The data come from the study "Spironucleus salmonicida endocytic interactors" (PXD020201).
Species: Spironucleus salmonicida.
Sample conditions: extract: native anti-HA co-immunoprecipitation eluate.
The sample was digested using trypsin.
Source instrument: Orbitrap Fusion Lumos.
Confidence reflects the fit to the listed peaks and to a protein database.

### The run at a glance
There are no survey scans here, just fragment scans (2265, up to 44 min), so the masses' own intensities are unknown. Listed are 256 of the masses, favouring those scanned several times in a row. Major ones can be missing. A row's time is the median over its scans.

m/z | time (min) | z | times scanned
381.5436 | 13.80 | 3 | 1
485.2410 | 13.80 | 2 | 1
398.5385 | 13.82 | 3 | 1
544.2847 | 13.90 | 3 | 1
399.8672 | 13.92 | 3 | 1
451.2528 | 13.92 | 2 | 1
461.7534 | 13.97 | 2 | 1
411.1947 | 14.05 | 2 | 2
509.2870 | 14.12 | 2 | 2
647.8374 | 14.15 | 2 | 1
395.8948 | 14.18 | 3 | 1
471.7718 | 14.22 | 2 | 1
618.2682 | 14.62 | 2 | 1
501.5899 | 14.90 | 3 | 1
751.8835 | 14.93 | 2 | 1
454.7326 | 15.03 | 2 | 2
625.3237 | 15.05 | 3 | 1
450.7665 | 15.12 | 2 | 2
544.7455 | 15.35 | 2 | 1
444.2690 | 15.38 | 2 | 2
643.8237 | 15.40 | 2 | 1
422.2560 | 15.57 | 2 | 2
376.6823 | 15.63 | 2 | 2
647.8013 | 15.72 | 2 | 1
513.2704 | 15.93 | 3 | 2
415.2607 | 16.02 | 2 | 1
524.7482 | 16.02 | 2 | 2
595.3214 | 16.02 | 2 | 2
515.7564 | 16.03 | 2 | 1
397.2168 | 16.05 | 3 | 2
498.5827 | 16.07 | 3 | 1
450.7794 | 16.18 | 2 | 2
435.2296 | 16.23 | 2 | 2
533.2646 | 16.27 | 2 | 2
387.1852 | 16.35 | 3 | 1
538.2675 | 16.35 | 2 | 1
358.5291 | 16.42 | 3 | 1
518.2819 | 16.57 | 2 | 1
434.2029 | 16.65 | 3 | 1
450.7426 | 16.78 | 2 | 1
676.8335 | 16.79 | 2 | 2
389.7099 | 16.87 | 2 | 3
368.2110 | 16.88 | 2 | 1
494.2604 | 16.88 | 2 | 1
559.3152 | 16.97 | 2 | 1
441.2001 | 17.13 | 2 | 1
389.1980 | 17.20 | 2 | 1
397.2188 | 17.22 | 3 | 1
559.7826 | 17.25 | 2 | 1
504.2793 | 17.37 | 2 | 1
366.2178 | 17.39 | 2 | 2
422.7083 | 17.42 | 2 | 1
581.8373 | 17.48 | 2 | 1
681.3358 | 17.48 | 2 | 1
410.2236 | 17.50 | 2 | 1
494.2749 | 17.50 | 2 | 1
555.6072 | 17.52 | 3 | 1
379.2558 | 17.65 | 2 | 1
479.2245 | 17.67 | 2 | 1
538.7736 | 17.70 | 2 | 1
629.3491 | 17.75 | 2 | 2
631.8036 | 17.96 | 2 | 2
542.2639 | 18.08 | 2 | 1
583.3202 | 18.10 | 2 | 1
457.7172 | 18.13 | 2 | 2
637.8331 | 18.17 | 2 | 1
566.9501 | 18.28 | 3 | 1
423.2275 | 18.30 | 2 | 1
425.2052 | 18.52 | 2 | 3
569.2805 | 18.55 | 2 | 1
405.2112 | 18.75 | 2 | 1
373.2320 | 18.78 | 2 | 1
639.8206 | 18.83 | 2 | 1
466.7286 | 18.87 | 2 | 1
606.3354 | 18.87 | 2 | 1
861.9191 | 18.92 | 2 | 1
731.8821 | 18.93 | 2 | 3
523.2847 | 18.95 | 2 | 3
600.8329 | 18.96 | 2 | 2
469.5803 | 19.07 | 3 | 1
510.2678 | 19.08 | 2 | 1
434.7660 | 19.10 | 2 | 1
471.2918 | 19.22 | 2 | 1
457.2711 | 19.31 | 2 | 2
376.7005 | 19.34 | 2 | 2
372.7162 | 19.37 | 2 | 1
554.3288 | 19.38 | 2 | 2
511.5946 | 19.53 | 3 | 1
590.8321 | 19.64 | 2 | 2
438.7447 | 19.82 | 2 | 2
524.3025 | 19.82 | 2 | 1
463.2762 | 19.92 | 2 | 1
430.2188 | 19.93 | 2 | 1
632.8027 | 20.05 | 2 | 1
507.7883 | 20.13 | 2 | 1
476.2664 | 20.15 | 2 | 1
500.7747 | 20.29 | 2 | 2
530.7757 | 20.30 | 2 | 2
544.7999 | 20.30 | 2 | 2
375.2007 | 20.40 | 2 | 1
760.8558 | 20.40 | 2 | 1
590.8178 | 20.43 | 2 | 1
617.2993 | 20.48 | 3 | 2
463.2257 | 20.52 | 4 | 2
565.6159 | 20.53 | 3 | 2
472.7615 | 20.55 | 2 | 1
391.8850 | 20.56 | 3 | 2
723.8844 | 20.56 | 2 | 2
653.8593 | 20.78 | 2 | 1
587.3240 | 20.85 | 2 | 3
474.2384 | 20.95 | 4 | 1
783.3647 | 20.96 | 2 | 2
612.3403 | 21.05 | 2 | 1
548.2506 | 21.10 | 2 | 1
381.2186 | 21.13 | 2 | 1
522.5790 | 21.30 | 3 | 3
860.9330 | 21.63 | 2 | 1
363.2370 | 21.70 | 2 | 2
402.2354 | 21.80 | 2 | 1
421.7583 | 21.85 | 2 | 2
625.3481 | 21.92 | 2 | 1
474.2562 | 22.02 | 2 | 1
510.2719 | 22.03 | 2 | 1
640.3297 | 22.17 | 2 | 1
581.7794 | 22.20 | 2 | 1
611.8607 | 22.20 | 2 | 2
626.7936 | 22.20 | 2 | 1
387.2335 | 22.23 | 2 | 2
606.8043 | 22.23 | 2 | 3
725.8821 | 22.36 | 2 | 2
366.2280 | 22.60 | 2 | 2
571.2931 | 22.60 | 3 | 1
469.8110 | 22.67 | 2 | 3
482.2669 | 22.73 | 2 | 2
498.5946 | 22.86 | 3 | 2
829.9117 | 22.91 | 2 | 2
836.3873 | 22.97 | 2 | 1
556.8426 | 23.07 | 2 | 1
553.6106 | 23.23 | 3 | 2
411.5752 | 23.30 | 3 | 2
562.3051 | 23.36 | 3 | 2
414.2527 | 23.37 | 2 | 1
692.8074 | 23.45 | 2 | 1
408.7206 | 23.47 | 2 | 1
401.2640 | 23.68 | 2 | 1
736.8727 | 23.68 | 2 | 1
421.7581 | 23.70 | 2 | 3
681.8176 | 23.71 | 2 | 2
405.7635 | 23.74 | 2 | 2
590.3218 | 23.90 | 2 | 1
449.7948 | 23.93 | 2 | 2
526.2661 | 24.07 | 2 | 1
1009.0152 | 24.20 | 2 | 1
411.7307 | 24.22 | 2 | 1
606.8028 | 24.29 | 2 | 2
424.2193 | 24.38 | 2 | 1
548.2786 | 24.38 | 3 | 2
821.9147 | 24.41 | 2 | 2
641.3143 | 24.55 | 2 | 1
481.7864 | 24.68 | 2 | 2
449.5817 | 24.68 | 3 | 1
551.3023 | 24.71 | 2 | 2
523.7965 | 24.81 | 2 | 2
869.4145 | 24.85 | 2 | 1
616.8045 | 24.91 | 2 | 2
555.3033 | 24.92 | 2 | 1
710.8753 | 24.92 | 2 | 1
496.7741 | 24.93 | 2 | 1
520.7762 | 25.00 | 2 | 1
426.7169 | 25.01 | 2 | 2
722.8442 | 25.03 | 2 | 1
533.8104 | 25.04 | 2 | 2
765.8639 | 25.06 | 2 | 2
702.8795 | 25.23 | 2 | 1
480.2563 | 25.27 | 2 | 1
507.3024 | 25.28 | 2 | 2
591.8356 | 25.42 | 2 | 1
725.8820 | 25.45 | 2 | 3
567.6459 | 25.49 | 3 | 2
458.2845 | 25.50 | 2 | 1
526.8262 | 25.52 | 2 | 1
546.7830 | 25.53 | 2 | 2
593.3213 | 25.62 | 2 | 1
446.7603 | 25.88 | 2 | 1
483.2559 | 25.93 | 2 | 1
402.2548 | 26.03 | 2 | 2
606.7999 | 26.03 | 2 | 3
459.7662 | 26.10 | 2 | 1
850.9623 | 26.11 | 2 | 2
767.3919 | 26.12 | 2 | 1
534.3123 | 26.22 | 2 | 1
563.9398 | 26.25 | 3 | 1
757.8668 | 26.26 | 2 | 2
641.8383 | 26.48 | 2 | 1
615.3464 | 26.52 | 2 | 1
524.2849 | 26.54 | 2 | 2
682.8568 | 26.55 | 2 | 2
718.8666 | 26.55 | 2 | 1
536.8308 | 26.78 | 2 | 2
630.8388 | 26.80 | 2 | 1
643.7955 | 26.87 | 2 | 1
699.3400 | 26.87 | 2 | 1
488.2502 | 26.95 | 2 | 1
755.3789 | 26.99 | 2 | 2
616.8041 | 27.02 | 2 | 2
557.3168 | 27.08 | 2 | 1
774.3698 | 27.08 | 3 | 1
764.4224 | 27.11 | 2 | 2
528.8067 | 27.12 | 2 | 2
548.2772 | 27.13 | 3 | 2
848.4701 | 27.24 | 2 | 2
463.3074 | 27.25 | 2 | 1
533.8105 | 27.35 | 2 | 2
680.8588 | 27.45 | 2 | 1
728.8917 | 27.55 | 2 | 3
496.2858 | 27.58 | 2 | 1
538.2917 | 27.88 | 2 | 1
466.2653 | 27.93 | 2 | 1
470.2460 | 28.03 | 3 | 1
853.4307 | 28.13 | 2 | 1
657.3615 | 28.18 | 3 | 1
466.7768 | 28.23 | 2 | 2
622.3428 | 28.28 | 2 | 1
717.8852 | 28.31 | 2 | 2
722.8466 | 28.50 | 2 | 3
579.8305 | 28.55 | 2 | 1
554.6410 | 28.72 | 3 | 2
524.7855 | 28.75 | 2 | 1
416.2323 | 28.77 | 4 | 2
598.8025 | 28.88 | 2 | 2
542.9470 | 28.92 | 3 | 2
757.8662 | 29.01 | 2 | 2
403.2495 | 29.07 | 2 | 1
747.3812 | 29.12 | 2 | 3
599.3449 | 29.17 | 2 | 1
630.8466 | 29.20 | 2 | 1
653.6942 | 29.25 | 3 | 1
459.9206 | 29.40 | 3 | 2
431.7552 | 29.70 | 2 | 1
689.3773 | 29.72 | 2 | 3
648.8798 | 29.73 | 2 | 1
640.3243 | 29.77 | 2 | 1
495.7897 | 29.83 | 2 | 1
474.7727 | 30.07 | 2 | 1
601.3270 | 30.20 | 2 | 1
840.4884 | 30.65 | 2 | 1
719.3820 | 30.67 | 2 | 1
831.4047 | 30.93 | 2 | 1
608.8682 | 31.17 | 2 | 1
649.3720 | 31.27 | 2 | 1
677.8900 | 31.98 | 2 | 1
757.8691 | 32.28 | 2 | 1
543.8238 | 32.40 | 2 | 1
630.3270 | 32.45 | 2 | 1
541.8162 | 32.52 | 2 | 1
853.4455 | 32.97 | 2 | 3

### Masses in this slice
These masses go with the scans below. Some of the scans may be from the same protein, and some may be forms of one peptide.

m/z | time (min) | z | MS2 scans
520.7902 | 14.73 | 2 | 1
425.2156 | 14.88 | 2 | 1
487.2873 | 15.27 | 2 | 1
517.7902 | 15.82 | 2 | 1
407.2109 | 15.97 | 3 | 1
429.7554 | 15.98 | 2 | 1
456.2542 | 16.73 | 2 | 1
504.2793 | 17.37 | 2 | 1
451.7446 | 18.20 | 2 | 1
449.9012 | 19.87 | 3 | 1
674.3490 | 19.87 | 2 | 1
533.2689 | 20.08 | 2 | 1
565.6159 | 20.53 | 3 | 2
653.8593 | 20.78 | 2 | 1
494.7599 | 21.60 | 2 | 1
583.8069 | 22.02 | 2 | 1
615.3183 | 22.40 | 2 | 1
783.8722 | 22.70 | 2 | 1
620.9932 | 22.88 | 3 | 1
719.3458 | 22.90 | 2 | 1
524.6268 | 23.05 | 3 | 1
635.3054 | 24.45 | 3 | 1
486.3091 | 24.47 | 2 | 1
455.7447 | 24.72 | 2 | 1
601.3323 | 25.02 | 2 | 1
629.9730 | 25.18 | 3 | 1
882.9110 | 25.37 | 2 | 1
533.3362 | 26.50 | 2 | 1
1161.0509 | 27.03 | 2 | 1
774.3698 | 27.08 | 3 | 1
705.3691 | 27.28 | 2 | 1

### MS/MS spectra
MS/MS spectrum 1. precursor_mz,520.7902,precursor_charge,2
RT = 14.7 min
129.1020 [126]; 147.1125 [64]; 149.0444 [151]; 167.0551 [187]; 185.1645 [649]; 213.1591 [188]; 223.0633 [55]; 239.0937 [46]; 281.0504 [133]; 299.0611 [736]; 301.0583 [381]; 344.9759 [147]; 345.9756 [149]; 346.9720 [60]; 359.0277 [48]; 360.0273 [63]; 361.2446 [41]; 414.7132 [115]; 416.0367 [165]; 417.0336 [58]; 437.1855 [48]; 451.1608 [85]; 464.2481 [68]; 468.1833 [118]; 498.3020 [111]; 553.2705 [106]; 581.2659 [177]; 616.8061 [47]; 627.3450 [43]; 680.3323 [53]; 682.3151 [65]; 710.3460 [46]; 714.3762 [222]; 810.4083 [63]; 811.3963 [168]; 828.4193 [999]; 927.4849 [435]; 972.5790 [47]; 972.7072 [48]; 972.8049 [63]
Explained peaks:
ion	m/z
y1 +K	147.1125
y3 +LT	361.2446
y4 +H	498.3020
y5 +E	627.3450
y6 +S	714.3762
y7 +N	828.4193
y7++	414.7132
y8 +V	927.4849
y8++	464.2481
b2 +IV	213.1591
b6	680.3323
y1-H2O	129.1020
y7-H2O	810.4083
y7-NH3	811.3963
a2	185.1645
NSEH internal	468.1833
Suggested sequence: IVNSEHLTK
P(correct): 99%

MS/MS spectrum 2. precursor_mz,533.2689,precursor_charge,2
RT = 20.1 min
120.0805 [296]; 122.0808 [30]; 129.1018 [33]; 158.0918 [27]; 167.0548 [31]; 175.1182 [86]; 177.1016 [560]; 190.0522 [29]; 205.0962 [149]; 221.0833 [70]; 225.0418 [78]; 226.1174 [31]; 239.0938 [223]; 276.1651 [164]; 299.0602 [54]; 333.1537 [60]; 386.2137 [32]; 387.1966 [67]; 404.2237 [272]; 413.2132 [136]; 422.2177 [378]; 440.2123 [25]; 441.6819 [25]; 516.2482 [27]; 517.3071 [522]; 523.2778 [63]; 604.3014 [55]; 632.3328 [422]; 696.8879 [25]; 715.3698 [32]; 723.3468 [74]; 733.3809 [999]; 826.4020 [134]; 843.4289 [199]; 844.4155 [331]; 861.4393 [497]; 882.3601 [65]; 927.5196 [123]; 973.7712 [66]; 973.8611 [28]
Explained peaks:
ion	m/z
y1 +R	175.1182
y2 +T	276.1651
y3 +Q	404.2237
y4 +L	517.3071
y5 +D	632.3328
y6 +T	733.3809
y7 +Q	861.4393
b2 +GF	205.0962
b3 +Q	333.1537
y1-NH3	158.0918
y3-H2O	386.2137
y3-NH3	387.1966
y6-H2O	715.3698
y7-H2O	843.4289
y7-NH3	844.4155
y7-H2O++	422.2177
a2	177.1016
immonium F	120.0805
Suggested sequence: GFQTDLQTR
P(correct): 99%

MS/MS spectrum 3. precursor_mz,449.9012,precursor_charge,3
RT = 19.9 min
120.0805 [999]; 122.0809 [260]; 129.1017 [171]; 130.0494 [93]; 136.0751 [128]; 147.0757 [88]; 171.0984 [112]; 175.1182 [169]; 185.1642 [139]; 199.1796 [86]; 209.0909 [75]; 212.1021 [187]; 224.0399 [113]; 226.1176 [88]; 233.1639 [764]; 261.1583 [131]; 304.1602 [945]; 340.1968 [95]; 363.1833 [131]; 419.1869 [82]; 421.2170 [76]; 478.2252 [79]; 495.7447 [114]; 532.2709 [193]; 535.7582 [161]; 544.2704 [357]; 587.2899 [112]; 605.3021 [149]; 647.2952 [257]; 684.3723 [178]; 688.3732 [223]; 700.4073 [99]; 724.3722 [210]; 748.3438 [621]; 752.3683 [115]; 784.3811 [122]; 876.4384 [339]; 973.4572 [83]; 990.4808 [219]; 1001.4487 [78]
Explained peaks:
ion	m/z
y1 +R	175.1182
y2 +E	304.1602
y3 +D	419.1869
y4 +L	532.2709
y5 +D	647.2952
y6 +T	748.3438
y7 +K	876.4384
y8 +N	990.4808
y8++	495.7447
y9++ +P	544.2704
y9+++	363.1833
b2 +FL	261.1583
b10++	587.2899
y8-NH3	973.4572
y9-NH3++	535.7582
b3-H2O	340.1968
b6-NH3	684.3723
a2	233.1639
PN internal	212.1021
immonium F	120.0805
Suggested sequence: FLPNKTDLDER
P(correct): 99%

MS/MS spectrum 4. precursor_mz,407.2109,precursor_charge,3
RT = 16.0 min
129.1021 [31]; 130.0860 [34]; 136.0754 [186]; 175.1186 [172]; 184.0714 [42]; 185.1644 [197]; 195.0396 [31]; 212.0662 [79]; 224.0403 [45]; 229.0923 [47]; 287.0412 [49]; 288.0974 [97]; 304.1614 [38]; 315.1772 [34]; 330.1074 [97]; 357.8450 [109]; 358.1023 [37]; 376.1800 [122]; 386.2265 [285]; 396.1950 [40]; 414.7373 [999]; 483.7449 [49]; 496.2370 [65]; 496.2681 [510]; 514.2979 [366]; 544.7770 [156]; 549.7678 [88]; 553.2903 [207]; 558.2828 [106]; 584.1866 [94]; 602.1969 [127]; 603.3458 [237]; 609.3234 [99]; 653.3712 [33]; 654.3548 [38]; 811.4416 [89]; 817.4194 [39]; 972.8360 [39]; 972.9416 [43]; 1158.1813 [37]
Explained peaks:
ion	m/z
y1 +R	175.1186
y2 +E	304.1614
y4 +PL	514.2979
y6++ +TR	386.2265
y7++ +G	414.7373
y8++ +Y	496.2681
y9++ +N	553.2903
b2 +NN	229.0923
y5-NH3	653.3712
y7-NH3	811.4416
y9-NH3++	544.7770
b2-NH3	212.0662
GTR internal	315.1772
immonium Y	136.0754
Suggested sequence: NNYGTRPLER
P(correct): 99%

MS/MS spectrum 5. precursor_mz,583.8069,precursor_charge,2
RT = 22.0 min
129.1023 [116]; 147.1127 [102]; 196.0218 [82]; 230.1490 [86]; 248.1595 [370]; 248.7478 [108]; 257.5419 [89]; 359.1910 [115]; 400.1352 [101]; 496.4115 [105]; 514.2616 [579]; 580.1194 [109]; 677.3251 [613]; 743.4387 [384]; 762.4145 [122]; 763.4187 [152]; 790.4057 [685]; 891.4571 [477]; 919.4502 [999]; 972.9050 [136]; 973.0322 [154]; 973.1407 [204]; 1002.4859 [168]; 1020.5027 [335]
Explained peaks:
ion	m/z
y1 +K	147.1127
y2 +T	248.1595
b4	514.2616
b5 +Y	677.3251
b6 +L	790.4057
b7 +E	919.4502
b8 +T	1020.5027
y1-H2O	129.1023
y2-H2O	230.1490
y3-H2O	359.1910
b8-H2O	1002.4859
a6	762.4145
a7	891.4571
Suggested sequence: RLEDYLETK
P(correct): 99%

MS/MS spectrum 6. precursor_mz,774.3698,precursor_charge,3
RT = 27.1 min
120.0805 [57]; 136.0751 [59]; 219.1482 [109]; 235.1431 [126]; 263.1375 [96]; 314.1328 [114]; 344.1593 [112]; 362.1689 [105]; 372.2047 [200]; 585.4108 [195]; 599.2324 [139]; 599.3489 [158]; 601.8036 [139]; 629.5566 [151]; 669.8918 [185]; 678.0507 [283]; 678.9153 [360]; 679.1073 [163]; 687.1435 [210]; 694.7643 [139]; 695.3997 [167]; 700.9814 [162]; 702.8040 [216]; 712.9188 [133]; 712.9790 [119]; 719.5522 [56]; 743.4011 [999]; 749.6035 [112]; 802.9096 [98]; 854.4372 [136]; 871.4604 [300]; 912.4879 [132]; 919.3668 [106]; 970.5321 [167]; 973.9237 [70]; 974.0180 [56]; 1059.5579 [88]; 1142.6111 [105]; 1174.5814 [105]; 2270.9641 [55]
Explained peaks:
ion	m/z
y6	743.4011
y6++	372.2047
y7 +Q	871.4604
y8 +V	970.5321
y10 +TA	1142.6111
b3 +VFD	362.1689
b8	919.3668
y7-NH3	854.4372
b3-H2O	344.1593
a2	219.1482
PDT internal	314.1328
immonium F	120.0805
immonium Y	136.0751
Suggested sequence: VFDDEPDTPYTAVQPQELTR
P(correct): 90%

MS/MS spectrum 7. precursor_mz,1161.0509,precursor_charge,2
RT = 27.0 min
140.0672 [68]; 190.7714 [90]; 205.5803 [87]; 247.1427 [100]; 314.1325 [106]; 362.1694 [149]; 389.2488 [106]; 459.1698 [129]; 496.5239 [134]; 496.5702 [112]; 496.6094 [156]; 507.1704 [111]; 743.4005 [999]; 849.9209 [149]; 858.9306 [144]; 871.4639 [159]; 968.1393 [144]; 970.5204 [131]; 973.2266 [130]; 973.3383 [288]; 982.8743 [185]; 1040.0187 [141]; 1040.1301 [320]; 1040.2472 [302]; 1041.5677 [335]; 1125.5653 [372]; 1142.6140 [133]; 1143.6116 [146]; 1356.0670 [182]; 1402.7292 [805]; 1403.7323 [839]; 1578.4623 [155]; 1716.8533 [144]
Same neutral mass as scan 6, at another charge and at about the same time. The peaks in common include scan 6's b3, y6, y7, y8 and y10.
Explained peaks:
ion	m/z
y3 +LTR	389.2488
y6 +PQE	743.4005
y7 +Q	871.4639
y8 +V	970.5204
y9 +A	1041.5677
y10 +T	1142.6140
y12 +PY	1402.7292
b2 +VF	247.1427
b3 +D	362.1694
y15-NH3++	849.9209
PDT internal	314.1325
FDDE internal	507.1704
y10 isotope	1143.6116
y12 isotope	1403.7323
Suggested sequence: VFDDEPDTPYTAVQPQELTR
P(correct): 90%

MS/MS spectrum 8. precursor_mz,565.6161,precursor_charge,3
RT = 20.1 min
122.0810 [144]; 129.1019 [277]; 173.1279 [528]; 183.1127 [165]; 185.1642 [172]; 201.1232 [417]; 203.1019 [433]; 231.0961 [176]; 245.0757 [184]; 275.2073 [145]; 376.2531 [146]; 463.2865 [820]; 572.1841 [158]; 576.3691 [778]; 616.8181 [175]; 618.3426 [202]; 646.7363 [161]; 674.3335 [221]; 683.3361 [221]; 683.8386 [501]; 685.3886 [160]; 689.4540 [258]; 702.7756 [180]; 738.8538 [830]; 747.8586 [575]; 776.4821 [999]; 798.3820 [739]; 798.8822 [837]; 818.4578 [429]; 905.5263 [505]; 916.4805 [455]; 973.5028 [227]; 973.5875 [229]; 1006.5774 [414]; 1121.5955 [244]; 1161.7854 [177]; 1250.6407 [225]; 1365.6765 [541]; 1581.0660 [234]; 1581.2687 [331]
Explained peaks:
ion	m/z
y2 +KK	275.2073
y3 +T	376.2531
y4 +S	463.2865
y5 +L	576.3691
y6 +L	689.4540
y7 +S	776.4821
y8 +E	905.5263
y9 +T	1006.5774
y10 +D	1121.5955
y11 +E	1250.6407
y12 +D	1365.6765
y12++	683.3361
y13++ +E	747.8586
y14++ +T	798.3820
b2 +VT	201.1232
y1-H2O	129.1019
y11-H2O++	616.8181
y12-H2O++	674.3335
y13-H2O++	738.8538
b2-H2O	183.1127
a2	173.1279
TE-CO internal	203.1019
TE internal	231.0961
ED internal	245.0757
y14++ isotope	798.8822
Suggested sequence: VTEDEDTESLLSTKK
P(correct): 99%

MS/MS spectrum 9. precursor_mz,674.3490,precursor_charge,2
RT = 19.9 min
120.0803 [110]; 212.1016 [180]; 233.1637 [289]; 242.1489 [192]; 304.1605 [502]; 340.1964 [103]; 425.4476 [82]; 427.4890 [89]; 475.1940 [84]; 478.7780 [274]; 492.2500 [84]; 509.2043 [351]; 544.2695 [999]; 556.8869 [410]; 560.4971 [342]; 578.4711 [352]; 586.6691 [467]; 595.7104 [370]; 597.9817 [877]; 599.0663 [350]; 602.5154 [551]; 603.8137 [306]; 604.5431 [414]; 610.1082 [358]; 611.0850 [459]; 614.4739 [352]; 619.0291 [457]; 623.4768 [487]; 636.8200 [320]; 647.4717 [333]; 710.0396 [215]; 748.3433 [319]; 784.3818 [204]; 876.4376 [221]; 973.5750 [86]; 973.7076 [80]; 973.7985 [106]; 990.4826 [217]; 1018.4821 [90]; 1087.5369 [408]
The same neutral mass as scan 3, at another charge and at about the same time. The peaks in common include that scan's y2, y6, y7, y8 and y9++.
Explained peaks:
ion	m/z
y2 +ER	304.1605
y6	748.3433
y7 +K	876.4376
y8 +N	990.4826
y9 +P	1087.5369
y9++	544.2695
b3-H2O	340.1964
a2	233.1637
immonium F	120.0803
Suggested sequence: FLPNKTDLDER
P(correct): 99%

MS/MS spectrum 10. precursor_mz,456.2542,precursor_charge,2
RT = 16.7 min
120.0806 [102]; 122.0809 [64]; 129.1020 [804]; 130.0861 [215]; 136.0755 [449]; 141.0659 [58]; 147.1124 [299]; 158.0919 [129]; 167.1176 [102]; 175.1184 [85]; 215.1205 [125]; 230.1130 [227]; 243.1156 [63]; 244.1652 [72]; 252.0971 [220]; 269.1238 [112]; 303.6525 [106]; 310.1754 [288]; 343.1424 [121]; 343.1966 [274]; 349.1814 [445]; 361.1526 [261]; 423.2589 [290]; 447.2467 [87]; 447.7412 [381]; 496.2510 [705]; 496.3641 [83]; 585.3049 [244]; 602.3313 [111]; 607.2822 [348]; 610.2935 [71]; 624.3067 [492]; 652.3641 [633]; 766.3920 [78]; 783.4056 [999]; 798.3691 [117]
Explained peaks:
ion	m/z
y1 +K	147.1124
y2 +Y	310.1754
y3 +L	423.2589
y5 +TQ	652.3641
y6 +M	783.4056
b5	602.3313
y1-H2O	129.1020
y1-NH3	130.0861
b2-NH3	243.1156
b5-NH3	585.3049
precursor-H2O++	447.2467
precursor-NH3++	447.7412
TQ internal	230.1130
MTQ-H2O internal	343.1424
TQL internal	343.1966
MTQ internal	361.1526
immonium Y	136.0755
Suggested sequence: KMTQLYK
P(correct): 99%

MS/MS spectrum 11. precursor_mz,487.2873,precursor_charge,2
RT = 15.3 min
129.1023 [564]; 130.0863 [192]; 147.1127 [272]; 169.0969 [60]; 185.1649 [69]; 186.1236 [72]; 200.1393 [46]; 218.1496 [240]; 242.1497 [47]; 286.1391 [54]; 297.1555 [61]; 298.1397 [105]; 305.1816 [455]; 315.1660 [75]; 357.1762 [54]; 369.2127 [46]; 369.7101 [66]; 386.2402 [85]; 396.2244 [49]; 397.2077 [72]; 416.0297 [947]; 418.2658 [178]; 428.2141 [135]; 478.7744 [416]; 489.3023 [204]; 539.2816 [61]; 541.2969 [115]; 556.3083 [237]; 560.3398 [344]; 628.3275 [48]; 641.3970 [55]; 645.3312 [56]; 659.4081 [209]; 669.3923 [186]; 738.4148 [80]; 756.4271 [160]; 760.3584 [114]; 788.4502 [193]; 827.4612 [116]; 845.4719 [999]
Explained peaks:
ion	m/z
y1 +K	147.1127
y2 +A	218.1496
y3 +S	305.1816
y4 +I	418.2658
y5 +A	489.3023
y6 +A	560.3398
y7 +V	659.4081
y8 +E	788.4502
y9 +G	845.4719
b2 +KG	186.1236
b3 +E	315.1660
b6 +VAA	556.3083
b7 +I	669.3923
b8 +S	756.4271
b9 +A	827.4612
y1-H2O	129.1023
y1-NH3	130.0863
y2-H2O	200.1393
y7-H2O	641.3970
b2-NH3	169.0969
b3-H2O	297.1555
b3-NH3	298.1397
b4-H2O	396.2244
b4-NH3	397.2077
b6-NH3	539.2816
b8-H2O	738.4148
b8-H2O++	369.7101
precursor-NH3++	478.7744
VAA internal	242.1497
GEV internal	286.1391
GEVA internal	357.1762
Suggested sequence: KGEVAAISAK
P(correct): 99%

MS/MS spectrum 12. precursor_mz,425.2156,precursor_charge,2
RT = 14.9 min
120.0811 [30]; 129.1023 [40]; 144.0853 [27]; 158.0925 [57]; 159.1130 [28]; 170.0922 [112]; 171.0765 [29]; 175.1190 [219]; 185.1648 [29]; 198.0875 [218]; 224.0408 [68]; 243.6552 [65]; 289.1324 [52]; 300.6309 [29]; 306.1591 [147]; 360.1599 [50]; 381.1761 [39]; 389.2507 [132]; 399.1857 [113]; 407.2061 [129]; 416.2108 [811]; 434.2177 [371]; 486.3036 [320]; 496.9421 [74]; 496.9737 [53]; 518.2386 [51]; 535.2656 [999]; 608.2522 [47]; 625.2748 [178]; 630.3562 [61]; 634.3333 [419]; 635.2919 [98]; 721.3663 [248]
Explained peaks:
ion	m/z
y1 +R	175.1190
y2 +M	306.1591
y3 +Q	434.2177
y4 +T	535.2656
y5 +V	634.3333
y6 +S	721.3663
b4	416.2108
y1-NH3	158.0925
y2-NH3	289.1324
y4-NH3	518.2386
b2-H2O	198.0875
b4-NH3	399.1857
Suggested sequence: QSVTQMR
P(correct): 99%

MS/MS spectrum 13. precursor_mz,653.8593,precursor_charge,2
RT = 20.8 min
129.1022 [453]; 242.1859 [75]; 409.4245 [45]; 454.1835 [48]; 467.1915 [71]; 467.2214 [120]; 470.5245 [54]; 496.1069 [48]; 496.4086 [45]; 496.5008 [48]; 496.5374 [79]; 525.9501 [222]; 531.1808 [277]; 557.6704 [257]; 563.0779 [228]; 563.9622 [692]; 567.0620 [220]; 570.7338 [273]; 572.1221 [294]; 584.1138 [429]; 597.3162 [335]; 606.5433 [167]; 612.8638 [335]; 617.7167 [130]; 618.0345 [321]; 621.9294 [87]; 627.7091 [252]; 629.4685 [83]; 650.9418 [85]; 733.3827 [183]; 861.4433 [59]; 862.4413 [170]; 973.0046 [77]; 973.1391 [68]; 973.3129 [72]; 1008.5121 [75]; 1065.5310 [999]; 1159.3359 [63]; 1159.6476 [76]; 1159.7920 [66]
Explained peaks:
ion	m/z
y6	733.3827
y7 +Q	861.4433
y8 +F	1008.5121
y9 +G	1065.5310
y10++ +K	597.3162
b2 +IK	242.1859
Suggested sequence: IKGFQTDLQTR
P(correct): 99%

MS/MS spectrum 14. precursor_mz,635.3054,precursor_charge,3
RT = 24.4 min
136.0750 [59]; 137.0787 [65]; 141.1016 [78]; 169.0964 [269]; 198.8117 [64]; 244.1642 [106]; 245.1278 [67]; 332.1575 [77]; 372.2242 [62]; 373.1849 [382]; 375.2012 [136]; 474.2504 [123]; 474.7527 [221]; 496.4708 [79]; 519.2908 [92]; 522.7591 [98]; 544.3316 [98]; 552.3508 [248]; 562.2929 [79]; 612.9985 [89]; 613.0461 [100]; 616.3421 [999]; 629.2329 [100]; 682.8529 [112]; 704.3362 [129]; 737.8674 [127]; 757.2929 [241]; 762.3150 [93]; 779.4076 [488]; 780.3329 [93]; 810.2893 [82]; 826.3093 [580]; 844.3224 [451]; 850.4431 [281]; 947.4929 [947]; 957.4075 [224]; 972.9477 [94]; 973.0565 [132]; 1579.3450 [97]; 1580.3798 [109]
Explained peaks:
ion	m/z
y2 +PK	244.1642
y3 +Q	372.2242
y4 +F	519.2908
y5 +P	616.3421
y6 +Y	779.4076
y7 +A	850.4431
y8 +P	947.4929
y8++	474.2504
b6	629.2329
b7 +Q	757.2929
b8 +S	844.3224
b9 +L	957.4075
b8-H2O	826.3093
PA-CO internal	141.1016
PA internal	169.0964
PF internal	245.1278
PAY internal	332.1575
PFQ internal	373.1849
PAYPFQ internal	704.3362
immonium Y	136.0750
Suggested sequence: AAM[+15.9949]HSDQSLPAYPFQPK
P(correct): 99%

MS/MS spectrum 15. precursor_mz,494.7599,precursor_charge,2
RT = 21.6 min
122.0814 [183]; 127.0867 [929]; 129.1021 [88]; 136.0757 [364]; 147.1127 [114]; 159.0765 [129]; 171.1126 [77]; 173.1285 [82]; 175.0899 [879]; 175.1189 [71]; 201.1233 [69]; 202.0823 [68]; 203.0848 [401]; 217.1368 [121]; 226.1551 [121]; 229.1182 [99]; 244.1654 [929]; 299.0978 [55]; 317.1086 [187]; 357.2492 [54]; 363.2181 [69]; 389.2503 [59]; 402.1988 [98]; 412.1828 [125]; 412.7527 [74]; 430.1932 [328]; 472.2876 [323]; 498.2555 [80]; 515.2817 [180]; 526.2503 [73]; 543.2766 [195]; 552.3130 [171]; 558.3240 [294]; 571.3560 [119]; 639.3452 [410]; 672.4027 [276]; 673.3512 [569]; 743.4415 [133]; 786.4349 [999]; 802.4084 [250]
Explained peaks:
ion	m/z
y1 +K	147.1127
y2 +P	244.1654
y3 +I	357.2492
y5 +SN	558.3240
y6 +D	673.3512
y7 +L	786.4349
b2 +AM	203.0848
y1-H2O	129.1021
y2-H2O	226.1551
a2	175.0899
LD-CO internal	201.1233
SN internal	202.0823
LD internal	229.1182
DSN-H2O internal	299.0978
DSN internal	317.1086
LDSN internal	430.1932
Suggested sequence: AMLDSNIPK
P(correct): 99%
Likely also present: DAYSYTLR (2+, m/z 494.74): y1 175.1189, y3 389.2503, y4 552.3130, y5 639.3452, y6 802.4084

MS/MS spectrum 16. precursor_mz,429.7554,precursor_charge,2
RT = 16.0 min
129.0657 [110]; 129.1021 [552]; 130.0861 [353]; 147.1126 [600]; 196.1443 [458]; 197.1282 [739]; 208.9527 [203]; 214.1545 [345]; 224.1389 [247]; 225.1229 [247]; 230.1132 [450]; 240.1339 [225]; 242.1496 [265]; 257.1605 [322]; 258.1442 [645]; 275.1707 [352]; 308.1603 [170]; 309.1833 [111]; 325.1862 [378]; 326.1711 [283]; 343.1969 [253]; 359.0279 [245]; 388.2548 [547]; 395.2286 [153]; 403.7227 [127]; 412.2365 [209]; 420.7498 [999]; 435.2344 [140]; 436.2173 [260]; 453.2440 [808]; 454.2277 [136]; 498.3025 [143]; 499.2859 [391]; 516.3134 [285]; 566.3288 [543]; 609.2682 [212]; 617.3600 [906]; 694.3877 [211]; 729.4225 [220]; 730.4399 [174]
Explained peaks:
ion	m/z
y1 +K	147.1126
y2 +Q	275.1707
y3 +I	388.2548
y4 +Q	516.3134
y5 +T	617.3600
y5++	309.1833
y6 +L	730.4399
b2 +QL	242.1496
b3 +T	343.1969
y1-H2O	129.1021
y1-NH3	130.0861
y2-H2O	257.1605
y2-NH3	258.1442
y4-H2O	498.3025
y4-NH3	499.2859
b2-H2O	224.1389
b2-NH3	225.1229
b3-H2O	325.1862
b3-NH3	326.1711
b4-H2O	453.2440
b4-NH3	454.2277
b5-H2O	566.3288
b6-H2O	694.3877
a2	214.1545
precursor-H2O++	420.7498
TQ internal	230.1132
Suggested sequence: QLTQIQK
P(correct): 99%

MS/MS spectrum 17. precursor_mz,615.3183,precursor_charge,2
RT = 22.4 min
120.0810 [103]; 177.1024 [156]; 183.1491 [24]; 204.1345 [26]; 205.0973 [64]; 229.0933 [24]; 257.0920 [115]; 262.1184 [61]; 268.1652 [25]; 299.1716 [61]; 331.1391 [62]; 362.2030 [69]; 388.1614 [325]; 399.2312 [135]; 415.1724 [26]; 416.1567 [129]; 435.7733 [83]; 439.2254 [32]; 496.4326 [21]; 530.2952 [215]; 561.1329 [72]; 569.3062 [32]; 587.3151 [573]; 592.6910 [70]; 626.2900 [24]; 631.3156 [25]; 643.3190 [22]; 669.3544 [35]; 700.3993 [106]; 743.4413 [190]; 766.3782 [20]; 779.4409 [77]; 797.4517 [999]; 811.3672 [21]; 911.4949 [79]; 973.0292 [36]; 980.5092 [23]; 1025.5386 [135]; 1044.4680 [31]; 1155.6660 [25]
Explained peaks:
ion	m/z
y2 +GK	204.1345
y4 +GT	362.2030
y6 +PA	530.2952
y7 +G	587.3151
y8 +L	700.3993
y9 +P	797.4517
y9++	399.2312
y10 +N	911.4949
y12 +GG	1025.5386
b2 +GF	205.0973
b3 +G	262.1184
b7	643.3190
y7-H2O	569.3062
y9-H2O	779.4409
b5-H2O	415.1724
b5-NH3	416.1567
b7-NH3	626.2900
a2	177.1024
GGN internal	229.0933
PLG internal	268.1652
immonium F	120.0810
Suggested sequence: GFGGNPLGPAGTGK
P(correct): 99%

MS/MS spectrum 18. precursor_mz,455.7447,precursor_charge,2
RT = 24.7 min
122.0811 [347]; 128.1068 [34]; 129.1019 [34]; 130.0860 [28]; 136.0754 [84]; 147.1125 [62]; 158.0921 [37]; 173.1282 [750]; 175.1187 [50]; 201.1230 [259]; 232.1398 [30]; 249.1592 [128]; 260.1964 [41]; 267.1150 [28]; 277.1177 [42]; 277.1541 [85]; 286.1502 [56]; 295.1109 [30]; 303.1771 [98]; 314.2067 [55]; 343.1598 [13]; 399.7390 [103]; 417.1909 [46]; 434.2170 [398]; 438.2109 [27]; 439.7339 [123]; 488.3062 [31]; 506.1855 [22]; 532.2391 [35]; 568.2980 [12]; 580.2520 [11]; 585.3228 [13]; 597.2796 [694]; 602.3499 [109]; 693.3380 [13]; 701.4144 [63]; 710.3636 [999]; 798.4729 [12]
Explained peaks:
ion	m/z
y1 +R	175.1187
y2 +G	232.1398
y3 +A	303.1771
y4 +M	434.2170
y5 +Y	597.2796
y6 +L	710.3636
b2 +SI	201.1230
b3 +L	314.2067
y1-NH3	158.0921
y3-NH3	286.1502
y4-NH3	417.1909
y5-NH3	580.2520
y6-NH3	693.3380
a2	173.1282
LY-CO internal	249.1592
YM-CO internal	267.1150
LY internal	277.1541
YM internal	295.1109
immonium Y	136.0754
Suggested sequence: SILYMAGR
P(correct): 99%

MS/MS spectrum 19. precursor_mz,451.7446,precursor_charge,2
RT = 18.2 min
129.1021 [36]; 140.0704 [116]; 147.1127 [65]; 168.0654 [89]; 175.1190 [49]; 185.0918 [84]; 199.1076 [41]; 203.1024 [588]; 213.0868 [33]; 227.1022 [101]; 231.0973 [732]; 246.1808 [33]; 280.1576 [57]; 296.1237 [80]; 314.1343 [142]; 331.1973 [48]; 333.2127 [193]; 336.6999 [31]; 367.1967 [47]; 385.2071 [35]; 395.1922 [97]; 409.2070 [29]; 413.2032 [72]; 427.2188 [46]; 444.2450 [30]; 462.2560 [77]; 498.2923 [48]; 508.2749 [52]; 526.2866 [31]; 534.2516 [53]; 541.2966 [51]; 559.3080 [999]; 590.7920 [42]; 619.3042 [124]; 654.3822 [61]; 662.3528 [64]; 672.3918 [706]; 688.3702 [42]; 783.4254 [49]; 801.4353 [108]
Explained peaks:
ion	m/z
y1 +K	147.1127
y2 +V	246.1808
y3 +S	333.2127
y4 +E	462.2560
y5 +P	559.3080
y5++	280.1576
y6 +L	672.3918
y6++	336.6999
y7 +E	801.4353
b2 +TE	231.0973
y1-H2O	129.1021
y4-H2O	444.2450
y5-H2O	541.2966
y6-H2O	654.3822
y7-H2O	783.4254
b2-H2O	213.0868
a2	203.1024
PE-CO internal	199.1076
PE internal	227.1022
PES-H2O internal	296.1237
PES internal	314.1343
PESV internal	413.2032
LPES internal	427.2188
Suggested sequence: TELPESVK
P(correct): 99%

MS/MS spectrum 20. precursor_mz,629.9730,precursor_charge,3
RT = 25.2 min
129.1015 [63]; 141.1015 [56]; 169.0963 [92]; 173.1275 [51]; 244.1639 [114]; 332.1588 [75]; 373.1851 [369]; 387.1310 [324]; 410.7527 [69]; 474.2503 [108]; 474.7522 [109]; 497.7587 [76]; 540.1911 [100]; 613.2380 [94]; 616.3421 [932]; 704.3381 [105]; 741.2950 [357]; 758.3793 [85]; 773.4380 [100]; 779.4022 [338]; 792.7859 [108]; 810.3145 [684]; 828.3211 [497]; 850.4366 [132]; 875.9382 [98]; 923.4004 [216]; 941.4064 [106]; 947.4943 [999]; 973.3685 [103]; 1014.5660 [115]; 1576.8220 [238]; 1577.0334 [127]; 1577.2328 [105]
Against scan 14, the neutral mass is about 16.00 Da lighter. Shared peaks include that scan's y2, y5, y6, y7, y8 and y8++. Moved by the same mass: scan 14's b6 to 613.2380, b7 to 741.2950, b8 to 828.3211, b9 to 941.4064.
Explained peaks:
ion	m/z
y2 +PK	244.1639
y5 +PFQ	616.3421
y6 +Y	779.4022
y7 +A	850.4366
y8 +P	947.4943
y8++	474.2503
b6	613.2380
b7 +Q	741.2950
b8 +S	828.3211
b9 +L	941.4064
y1-H2O	129.1015
b8-H2O	810.3145
b9-H2O	923.4004
PA-CO internal	141.1015
PA internal	169.0963
PAY internal	332.1588
PFQ internal	373.1851
PAYPFQ internal	704.3381
y8++ isotope	474.7522
Suggested sequence: AAMHSDQSLPAYPFQPK
P(correct): 99%

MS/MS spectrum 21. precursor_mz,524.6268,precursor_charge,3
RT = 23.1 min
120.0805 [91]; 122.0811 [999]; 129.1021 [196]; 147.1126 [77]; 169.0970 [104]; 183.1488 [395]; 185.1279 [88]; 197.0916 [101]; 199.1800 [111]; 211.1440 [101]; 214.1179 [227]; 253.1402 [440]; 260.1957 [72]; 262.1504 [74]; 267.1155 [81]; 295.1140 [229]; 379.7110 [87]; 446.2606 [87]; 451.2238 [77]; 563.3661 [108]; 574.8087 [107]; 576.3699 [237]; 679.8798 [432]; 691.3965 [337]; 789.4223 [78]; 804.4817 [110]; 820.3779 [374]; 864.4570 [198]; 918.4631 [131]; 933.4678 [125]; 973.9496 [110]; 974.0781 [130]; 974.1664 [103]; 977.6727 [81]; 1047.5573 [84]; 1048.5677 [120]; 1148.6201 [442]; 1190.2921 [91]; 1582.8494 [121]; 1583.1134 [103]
Explained peaks:
ion	m/z
y1 +K	147.1126
y2 +L	260.1957
y5 +STK	576.3699
y6 +D	691.3965
y7 +I	804.4817
y9 +EN	1047.5573
y10 +T	1148.6201
y10++	574.8087
y12++ +PI	679.8798
b2 +VN	214.1179
y1-H2O	129.1021
b2-NH3	197.0916
Suggested sequence: VNPITENIDSTKLK
P(correct): 99%

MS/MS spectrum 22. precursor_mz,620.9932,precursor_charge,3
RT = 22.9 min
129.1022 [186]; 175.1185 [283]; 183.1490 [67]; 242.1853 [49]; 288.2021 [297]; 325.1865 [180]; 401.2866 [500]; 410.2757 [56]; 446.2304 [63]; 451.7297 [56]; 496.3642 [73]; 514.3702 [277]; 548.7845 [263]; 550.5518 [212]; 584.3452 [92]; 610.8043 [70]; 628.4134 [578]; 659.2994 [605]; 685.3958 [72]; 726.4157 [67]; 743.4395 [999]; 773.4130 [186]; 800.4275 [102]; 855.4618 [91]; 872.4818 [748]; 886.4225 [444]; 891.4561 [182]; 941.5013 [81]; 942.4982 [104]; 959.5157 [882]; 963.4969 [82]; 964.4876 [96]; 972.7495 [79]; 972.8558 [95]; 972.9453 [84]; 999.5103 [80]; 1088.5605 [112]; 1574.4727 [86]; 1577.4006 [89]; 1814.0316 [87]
Explained peaks:
ion	m/z
y1 +R	175.1185
y2 +I	288.2021
y3 +L	401.2866
y4 +L	514.3702
y5 +N	628.4134
y6 +D	743.4395
y7 +E	872.4818
y8 +S	959.5157
y9 +E	1088.5605
b2 +LK	242.1853
b8	773.4130
b9++ +E	451.7297
y6-NH3	726.4157
y7-NH3	855.4618
y8-H2O	941.5013
Suggested sequence: LKATSTGNESEDNLLIR
P(correct): 98%

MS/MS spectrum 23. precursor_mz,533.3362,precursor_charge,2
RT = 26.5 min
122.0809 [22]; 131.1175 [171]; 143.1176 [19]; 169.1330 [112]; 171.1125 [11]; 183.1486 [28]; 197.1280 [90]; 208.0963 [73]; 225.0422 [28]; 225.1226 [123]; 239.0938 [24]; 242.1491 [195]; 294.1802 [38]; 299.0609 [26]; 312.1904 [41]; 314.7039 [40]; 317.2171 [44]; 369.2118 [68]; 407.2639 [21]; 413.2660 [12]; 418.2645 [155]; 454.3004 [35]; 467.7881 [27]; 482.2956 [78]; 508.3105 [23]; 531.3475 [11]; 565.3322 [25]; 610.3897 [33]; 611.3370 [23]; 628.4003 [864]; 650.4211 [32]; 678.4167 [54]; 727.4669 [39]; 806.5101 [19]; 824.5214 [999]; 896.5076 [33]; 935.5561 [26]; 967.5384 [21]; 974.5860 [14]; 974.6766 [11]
Explained peaks:
ion	m/z
y3 +GLK	317.2171
y4 +T	418.2645
y5 +I	531.3475
y6 +P	628.4003
y6++	314.7039
y7 +V	727.4669
y8 +P	824.5214
b2 +LQ	242.1491
y6-H2O	610.3897
y8-H2O	806.5101
y9-NH3	935.5561
y9-H2O++	467.7881
b2-NH3	225.1226
GL-CO internal	143.1176
PV-CO internal	169.1330
GL internal	171.1125
PV internal	197.1280
PVP internal	294.1802
PIT internal	312.1904
PITG internal	369.2118
PVPI internal	407.2639
PITGL internal	482.2956
PVPIT internal	508.3105
PVPITG internal	565.3322
Suggested sequence: LQPVPITGLK
P(correct): 99%

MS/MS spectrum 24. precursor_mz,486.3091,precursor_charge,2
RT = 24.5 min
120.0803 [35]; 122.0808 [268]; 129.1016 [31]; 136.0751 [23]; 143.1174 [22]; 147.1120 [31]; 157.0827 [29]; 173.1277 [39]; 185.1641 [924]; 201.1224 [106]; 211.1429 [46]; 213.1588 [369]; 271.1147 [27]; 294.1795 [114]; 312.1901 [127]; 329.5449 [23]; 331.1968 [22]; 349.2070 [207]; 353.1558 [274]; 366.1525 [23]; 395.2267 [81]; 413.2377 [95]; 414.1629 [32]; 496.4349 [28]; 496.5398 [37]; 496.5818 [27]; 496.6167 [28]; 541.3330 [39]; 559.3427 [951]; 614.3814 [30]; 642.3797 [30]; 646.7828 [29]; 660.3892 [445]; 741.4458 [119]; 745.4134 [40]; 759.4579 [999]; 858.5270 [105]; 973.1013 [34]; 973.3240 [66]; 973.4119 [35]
Explained peaks:
ion	m/z
y1 +K	147.1120
y3 +TT	349.2070
y5 +PL	559.3427
y6 +T	660.3892
y7 +V	759.4579
y8 +V	858.5270
b2 +LV	213.1588
y1-H2O	129.1016
y3-H2O	331.1968
y5-H2O	541.3330
y6-H2O	642.3797
y7-H2O	741.4458
a2	185.1641
VT-CO internal	173.1277
VT internal	201.1224
PL internal	211.1429
TPL-H2O internal	294.1795
TPL internal	312.1901
TPLT internal	413.2377
Suggested sequence: LVVTPLTTK
P(correct): 98%

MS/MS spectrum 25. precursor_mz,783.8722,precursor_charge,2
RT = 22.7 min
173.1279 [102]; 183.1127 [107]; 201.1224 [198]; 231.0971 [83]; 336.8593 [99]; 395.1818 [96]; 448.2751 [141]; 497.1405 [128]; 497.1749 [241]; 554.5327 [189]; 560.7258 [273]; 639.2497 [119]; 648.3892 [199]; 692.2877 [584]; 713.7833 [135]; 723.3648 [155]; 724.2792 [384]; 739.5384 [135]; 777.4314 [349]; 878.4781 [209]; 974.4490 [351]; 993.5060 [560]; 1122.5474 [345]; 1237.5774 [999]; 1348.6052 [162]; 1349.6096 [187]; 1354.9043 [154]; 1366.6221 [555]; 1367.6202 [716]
Against scan 8, the neutral mass is about 128.10 Da lighter. Recurring here: that scan's b2. Shifted by that mass: scan 8's y5 to 448.2751 (y4 here), y7 to 648.3892 (y6 here), y8 to 777.4314 (y7 here), y9 to 878.4781 (y8 here), y10 to 993.5060 (y9 here).
Explained peaks:
ion	m/z
y4	448.2751
y6 +SL	648.3892
y7 +E	777.4314
y8 +T	878.4781
y9 +D	993.5060
y10 +E	1122.5474
y11 +D	1237.5774
y12 +E	1366.6221
b2 +VT	201.1224
y12-H2O	1348.6052
b2-H2O	183.1127
a2	173.1279
TE internal	231.0971
y12-H2O isotope	1349.6096
y12 isotope	1367.6202
Suggested sequence: VTEDEDTESLLSTK
P(correct): 99%

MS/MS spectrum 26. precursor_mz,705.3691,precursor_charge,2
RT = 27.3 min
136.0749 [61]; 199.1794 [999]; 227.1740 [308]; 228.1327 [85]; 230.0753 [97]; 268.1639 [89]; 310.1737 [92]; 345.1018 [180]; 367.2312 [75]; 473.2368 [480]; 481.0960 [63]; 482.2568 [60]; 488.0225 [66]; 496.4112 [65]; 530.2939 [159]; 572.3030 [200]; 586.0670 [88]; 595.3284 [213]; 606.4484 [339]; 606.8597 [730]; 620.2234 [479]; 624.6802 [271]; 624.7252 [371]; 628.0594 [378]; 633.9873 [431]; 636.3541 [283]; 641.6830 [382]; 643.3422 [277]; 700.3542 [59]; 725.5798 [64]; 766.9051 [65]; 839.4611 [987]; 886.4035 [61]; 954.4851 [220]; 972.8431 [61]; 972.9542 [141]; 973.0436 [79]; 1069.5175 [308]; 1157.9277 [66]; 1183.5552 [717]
Explained peaks:
ion	m/z
y2 +YK	310.1737
y3 +Y	473.2368
y4 +V	572.3030
y5 +A	643.3422
y7 +PV	839.4611
y8 +D	954.4851
y9 +D	1069.5175
y10 +N	1183.5552
b2 +LL	227.1740
a2	199.1794
LN internal	228.1327
ND internal	230.0753
PVA internal	268.1639
NDD internal	345.1018
PVAV internal	367.2312
PVAVY internal	530.2939
immonium Y	136.0749
Suggested sequence: LLNDDPVAVYYK
P(correct): 99%

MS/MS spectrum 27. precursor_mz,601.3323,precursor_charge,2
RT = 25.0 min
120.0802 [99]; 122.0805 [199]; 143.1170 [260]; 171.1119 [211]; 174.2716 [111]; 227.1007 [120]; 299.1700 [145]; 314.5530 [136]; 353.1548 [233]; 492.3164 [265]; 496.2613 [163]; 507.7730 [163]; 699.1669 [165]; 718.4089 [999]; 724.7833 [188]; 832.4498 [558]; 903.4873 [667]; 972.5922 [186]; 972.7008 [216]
Explained peaks:
ion	m/z
y4	492.3164
y6 +PE	718.4089
y7 +N	832.4498
y8 +A	903.4873
b2 +GL	171.1119
b3 +Q	299.1700
a2	143.1170
PE internal	227.1007
immonium F	120.0802
Suggested sequence: GLQANPEFVVK
P(correct): 99%

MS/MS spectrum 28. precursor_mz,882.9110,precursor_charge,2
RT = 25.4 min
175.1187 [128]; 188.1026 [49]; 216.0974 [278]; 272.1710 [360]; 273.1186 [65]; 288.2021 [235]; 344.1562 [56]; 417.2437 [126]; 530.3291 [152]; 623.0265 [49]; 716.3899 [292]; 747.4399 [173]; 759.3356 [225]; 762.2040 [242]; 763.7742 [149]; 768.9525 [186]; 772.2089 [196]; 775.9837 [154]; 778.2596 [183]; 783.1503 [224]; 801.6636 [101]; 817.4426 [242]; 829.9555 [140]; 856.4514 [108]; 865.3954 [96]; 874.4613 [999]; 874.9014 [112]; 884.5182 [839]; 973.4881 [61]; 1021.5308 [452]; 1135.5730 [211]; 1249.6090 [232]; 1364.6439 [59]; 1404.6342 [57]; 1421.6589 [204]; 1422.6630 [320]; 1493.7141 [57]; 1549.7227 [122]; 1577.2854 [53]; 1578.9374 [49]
Explained peaks:
ion	m/z
y1 +R	175.1187
y2 +L	288.2021
y3 +E	417.2437
y4 +L	530.3291
y6 +GE	716.3899
y7 +T	817.4426
y8 +G	874.4613
y9 +F	1021.5308
y10 +N	1135.5730
y11 +N	1249.6090
y12 +D	1364.6439
y13 +G	1421.6589
y15 +GA	1549.7227
b2 +NT	216.0974
b3 +G	273.1186
b4 +A	344.1562
y8-H2O	856.4514
y13-NH3	1404.6342
a2	188.1026
y13 isotope	1422.6630
Suggested sequence: NTGAGDNNFGTGELELR
P(correct): 99%

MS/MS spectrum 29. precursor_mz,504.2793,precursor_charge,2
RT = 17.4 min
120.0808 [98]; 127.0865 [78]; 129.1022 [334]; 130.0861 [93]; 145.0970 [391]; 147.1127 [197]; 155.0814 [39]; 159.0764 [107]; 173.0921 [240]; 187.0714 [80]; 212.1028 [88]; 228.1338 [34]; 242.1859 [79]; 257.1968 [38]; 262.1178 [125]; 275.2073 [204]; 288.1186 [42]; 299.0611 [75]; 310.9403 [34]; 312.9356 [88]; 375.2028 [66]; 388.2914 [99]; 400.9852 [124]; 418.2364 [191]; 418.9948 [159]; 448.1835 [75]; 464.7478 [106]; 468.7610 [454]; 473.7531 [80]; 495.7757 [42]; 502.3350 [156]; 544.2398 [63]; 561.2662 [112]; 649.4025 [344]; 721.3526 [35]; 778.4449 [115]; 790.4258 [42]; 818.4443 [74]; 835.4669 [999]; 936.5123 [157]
Explained peaks:
ion	m/z
y1 +K	147.1127
y2 +K	275.2073
y3 +L	388.2914
y4 +N	502.3350
y5 +F	649.4025
y6 +E	778.4449
y7 +G	835.4669
y7++	418.2364
y8 +T	936.5123
y8++	468.7610
b2 +AT	173.0921
y1-H2O	129.1022
y1-NH3	130.0861
y2-H2O	257.1968
y7-NH3	818.4443
b2-H2O	155.0814
b3-H2O	212.1028
a2	145.0970
TG internal	159.0764
GE internal	187.0714
NL internal	228.1338
LK internal	242.1859
FN internal	262.1178
TGE internal	288.1186
FNL internal	375.2028
GEFN internal	448.1835
immonium F	120.0808
Suggested sequence: ATGEFNLKK
P(correct): 99%

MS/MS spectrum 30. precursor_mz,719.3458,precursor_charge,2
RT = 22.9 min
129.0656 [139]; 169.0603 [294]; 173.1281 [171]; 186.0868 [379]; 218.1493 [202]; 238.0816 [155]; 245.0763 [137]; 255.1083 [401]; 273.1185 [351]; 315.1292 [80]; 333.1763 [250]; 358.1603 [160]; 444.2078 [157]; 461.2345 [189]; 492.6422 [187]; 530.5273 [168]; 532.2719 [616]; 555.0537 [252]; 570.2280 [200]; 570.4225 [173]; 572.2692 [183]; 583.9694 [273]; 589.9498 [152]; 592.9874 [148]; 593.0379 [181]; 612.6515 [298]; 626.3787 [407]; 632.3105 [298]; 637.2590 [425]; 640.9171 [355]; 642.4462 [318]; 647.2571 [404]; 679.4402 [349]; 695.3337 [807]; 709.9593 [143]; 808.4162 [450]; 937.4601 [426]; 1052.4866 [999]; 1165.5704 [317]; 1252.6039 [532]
Explained peaks:
ion	m/z
y2 +AK	218.1493
y3 +D	333.1763
y4 +Q	461.2345
y5 +A	532.2719
y6 +Y	695.3337
y7 +L	808.4162
y8 +E	937.4601
y9 +D	1052.4866
y10 +L	1165.5704
y11 +S	1252.6039
b2 +GQ	186.0868
b3 +S	273.1185
y4-NH3	444.2078
b2-NH3	169.0603
b3-H2O	255.1083
DE internal	245.0763
AQD internal	315.1292
LDE internal	358.1603
Suggested sequence: GQSLDELYAQDAK
P(correct): 99%

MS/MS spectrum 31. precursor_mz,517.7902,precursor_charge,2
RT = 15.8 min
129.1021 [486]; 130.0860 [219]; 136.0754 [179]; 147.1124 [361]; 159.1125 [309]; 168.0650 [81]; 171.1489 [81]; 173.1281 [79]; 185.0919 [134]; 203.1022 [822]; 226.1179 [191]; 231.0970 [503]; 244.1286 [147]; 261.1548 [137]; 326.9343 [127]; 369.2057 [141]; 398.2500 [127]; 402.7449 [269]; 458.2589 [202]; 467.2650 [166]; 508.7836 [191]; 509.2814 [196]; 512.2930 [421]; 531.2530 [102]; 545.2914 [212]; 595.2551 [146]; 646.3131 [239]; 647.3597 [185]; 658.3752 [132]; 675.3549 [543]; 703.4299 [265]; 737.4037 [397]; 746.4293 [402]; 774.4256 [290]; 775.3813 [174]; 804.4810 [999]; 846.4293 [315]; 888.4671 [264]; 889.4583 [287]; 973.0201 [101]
Explained peaks:
ion	m/z
y1 +K	147.1124
y6	703.4299
y7 +T	804.4810
y7++	402.7449
y8++ +E	467.2650
b2 +TE	231.0970
b7	775.3813
b8 +I	888.4671
y1-H2O	129.1021
y1-NH3	130.0860
y8-H2O++	458.2589
a2	203.1022
precursor-H2O++	508.7836
KD internal	244.1286
precursor-H2O++ isotope	509.2814
Suggested sequence: TETSKDLIK
P(correct): 99%

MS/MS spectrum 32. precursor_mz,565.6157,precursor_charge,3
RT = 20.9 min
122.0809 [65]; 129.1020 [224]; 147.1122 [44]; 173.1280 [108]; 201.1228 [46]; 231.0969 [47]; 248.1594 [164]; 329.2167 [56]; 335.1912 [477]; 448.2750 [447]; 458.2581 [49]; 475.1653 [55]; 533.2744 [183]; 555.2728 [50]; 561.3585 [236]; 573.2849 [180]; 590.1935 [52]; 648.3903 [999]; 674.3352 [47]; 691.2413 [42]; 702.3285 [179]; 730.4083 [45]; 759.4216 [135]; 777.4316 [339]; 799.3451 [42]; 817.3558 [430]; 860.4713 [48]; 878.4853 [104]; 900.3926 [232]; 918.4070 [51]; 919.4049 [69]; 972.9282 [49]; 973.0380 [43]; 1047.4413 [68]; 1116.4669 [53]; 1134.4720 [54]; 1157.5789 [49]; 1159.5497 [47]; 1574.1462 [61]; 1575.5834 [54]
Against scan 25, the neutral mass is about 128.10 Da heavier. Shared peaks include scan 25's y4, y6, y7 and y8. Moved by the same mass: that scan's b2 to 329.2167 (b3 here).
Explained peaks:
ion	m/z
y1 +K	147.1122
y2 +T	248.1594
y3 +S	335.1912
y4 +L	448.2750
y5 +L	561.3585
y6 +S	648.3903
y7 +E	777.4316
y8 +T	878.4853
b3 +KVT	329.2167
b4 +E	458.2581
b5 +D	573.2849
b6 +E	702.3285
b7 +D	817.3558
b8 +T	918.4070
b9 +E	1047.4413
b10 +S	1134.4720
y1-H2O	129.1020
y7-H2O	759.4216
y8-H2O	860.4713
b5-H2O	555.2728
b7-H2O	799.3451
b8-H2O	900.3926
b10-H2O	1116.4669
a6	674.3352
VT-CO internal	173.1280
VT internal	201.1228
TE internal	231.0969
TEDE internal	475.1653
Suggested sequence: KVTEDEDTESLLSTK
P(correct): 99%

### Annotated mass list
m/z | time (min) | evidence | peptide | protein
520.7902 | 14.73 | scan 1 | IVNSEHLTK | Dynein heavy chain (V6LE55)
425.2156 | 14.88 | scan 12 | QSVTQMR | Dynein heavy chain (V6LE55)
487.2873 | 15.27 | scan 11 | KGEVAAISAK | Dynein heavy chain (V6LE55)
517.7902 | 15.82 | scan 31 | TETSKDLIK | Dynein heavy chain (V6LE55)
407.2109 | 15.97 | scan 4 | NNYGTRPLER | Dynein heavy chain (V6LE55)
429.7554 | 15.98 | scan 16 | QLTQIQK | Dynein heavy chain (V6LE55)
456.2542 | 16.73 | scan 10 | KMTQLYK | Dynein heavy chain (V6LE55)
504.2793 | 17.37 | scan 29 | ATGEFNLKK | Dynein heavy chain (V6LE55)
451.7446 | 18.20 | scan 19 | TELPESVK | Dynein heavy chain (V6LE55)
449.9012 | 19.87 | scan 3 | FLPNKTDLDER | Dynein heavy chain (V6LE55)
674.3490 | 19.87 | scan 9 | FLPNKTDLDER | Dynein heavy chain (V6LE55)
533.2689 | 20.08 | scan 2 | GFQTDLQTR | Dynein heavy chain (V6LE55)
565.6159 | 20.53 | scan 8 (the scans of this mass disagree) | VTEDEDTESLLSTKK | Dynein heavy chain (V6LE55)
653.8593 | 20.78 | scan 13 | IKGFQTDLQTR | Dynein heavy chain (V6LE55)
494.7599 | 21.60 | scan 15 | AMLDSNIPK | Dynein heavy chain (V6LE55)
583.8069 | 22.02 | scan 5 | RLEDYLETK | Dynein heavy chain (V6LE55)
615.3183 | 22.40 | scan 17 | GFGGNPLGPAGTGK | Dynein heavy chain (V6LE55)
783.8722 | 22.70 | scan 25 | VTEDEDTESLLSTK | Dynein heavy chain (V6LE55)
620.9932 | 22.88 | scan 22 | LKATSTGNESEDNLLIR | Dynein heavy chain (V6LE55)
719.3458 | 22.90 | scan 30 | GQSLDELYAQDAK | Dynein heavy chain (V6LE55)
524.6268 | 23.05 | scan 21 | VNPITENIDSTKLK | Dynein heavy chain (V6LE55)
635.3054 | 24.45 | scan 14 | AAM[+15.9949]HSDQSLPAYPFQPK | Dynein heavy chain (V6LE55)
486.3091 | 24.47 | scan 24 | LVVTPLTTK | Dynein heavy chain (V6LE55)
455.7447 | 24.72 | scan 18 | SILYMAGR | Dynein heavy chain (V6LE55)
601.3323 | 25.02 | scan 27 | GLQANPEFVVK | Dynein heavy chain (V6LE55)
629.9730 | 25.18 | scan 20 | AAMHSDQSLPAYPFQPK | Dynein heavy chain (V6LE55)
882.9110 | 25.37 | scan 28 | NTGAGDNNFGTGELELR | Dynein heavy chain (V6LE55)
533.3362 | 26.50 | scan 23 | LQPVPITGLK | Dynein heavy chain (V6LE55)
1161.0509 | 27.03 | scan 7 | VFDDEPDTPYTAVQPQELTR | Dynein heavy chain (V6LE55)
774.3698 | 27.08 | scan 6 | VFDDEPDTPYTAVQPQELTR | Dynein heavy chain (V6LE55)
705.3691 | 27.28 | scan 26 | LLNDDPVAVYYK | Dynein heavy chain (V6LE55)

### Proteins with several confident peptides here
- Scans 1, 2, 3, 4, 5, 6, 7, 8, 9, 10, 11, 12, 13, 14, 15, 16, 17, 18, 19, 20, 21, 22, 23, 24, 25, 26, 27, 28, 29, 30, 31 and 32: 29 peptides of Dynein heavy chain (SS50377_18281, V6LE55). These scans cover residues 82-98, 116-124, 227-242, 676-685, 720-729, 819-831, 966-990, 1082-1100, 1151-1176, 1333-1341, 1577-1593, 1612-1620, 1632-1654, 1750-1757, 1792-1798, 1819-1852, 1894-1904, 2116-2135 and 2257-2267 of its 4646 residues.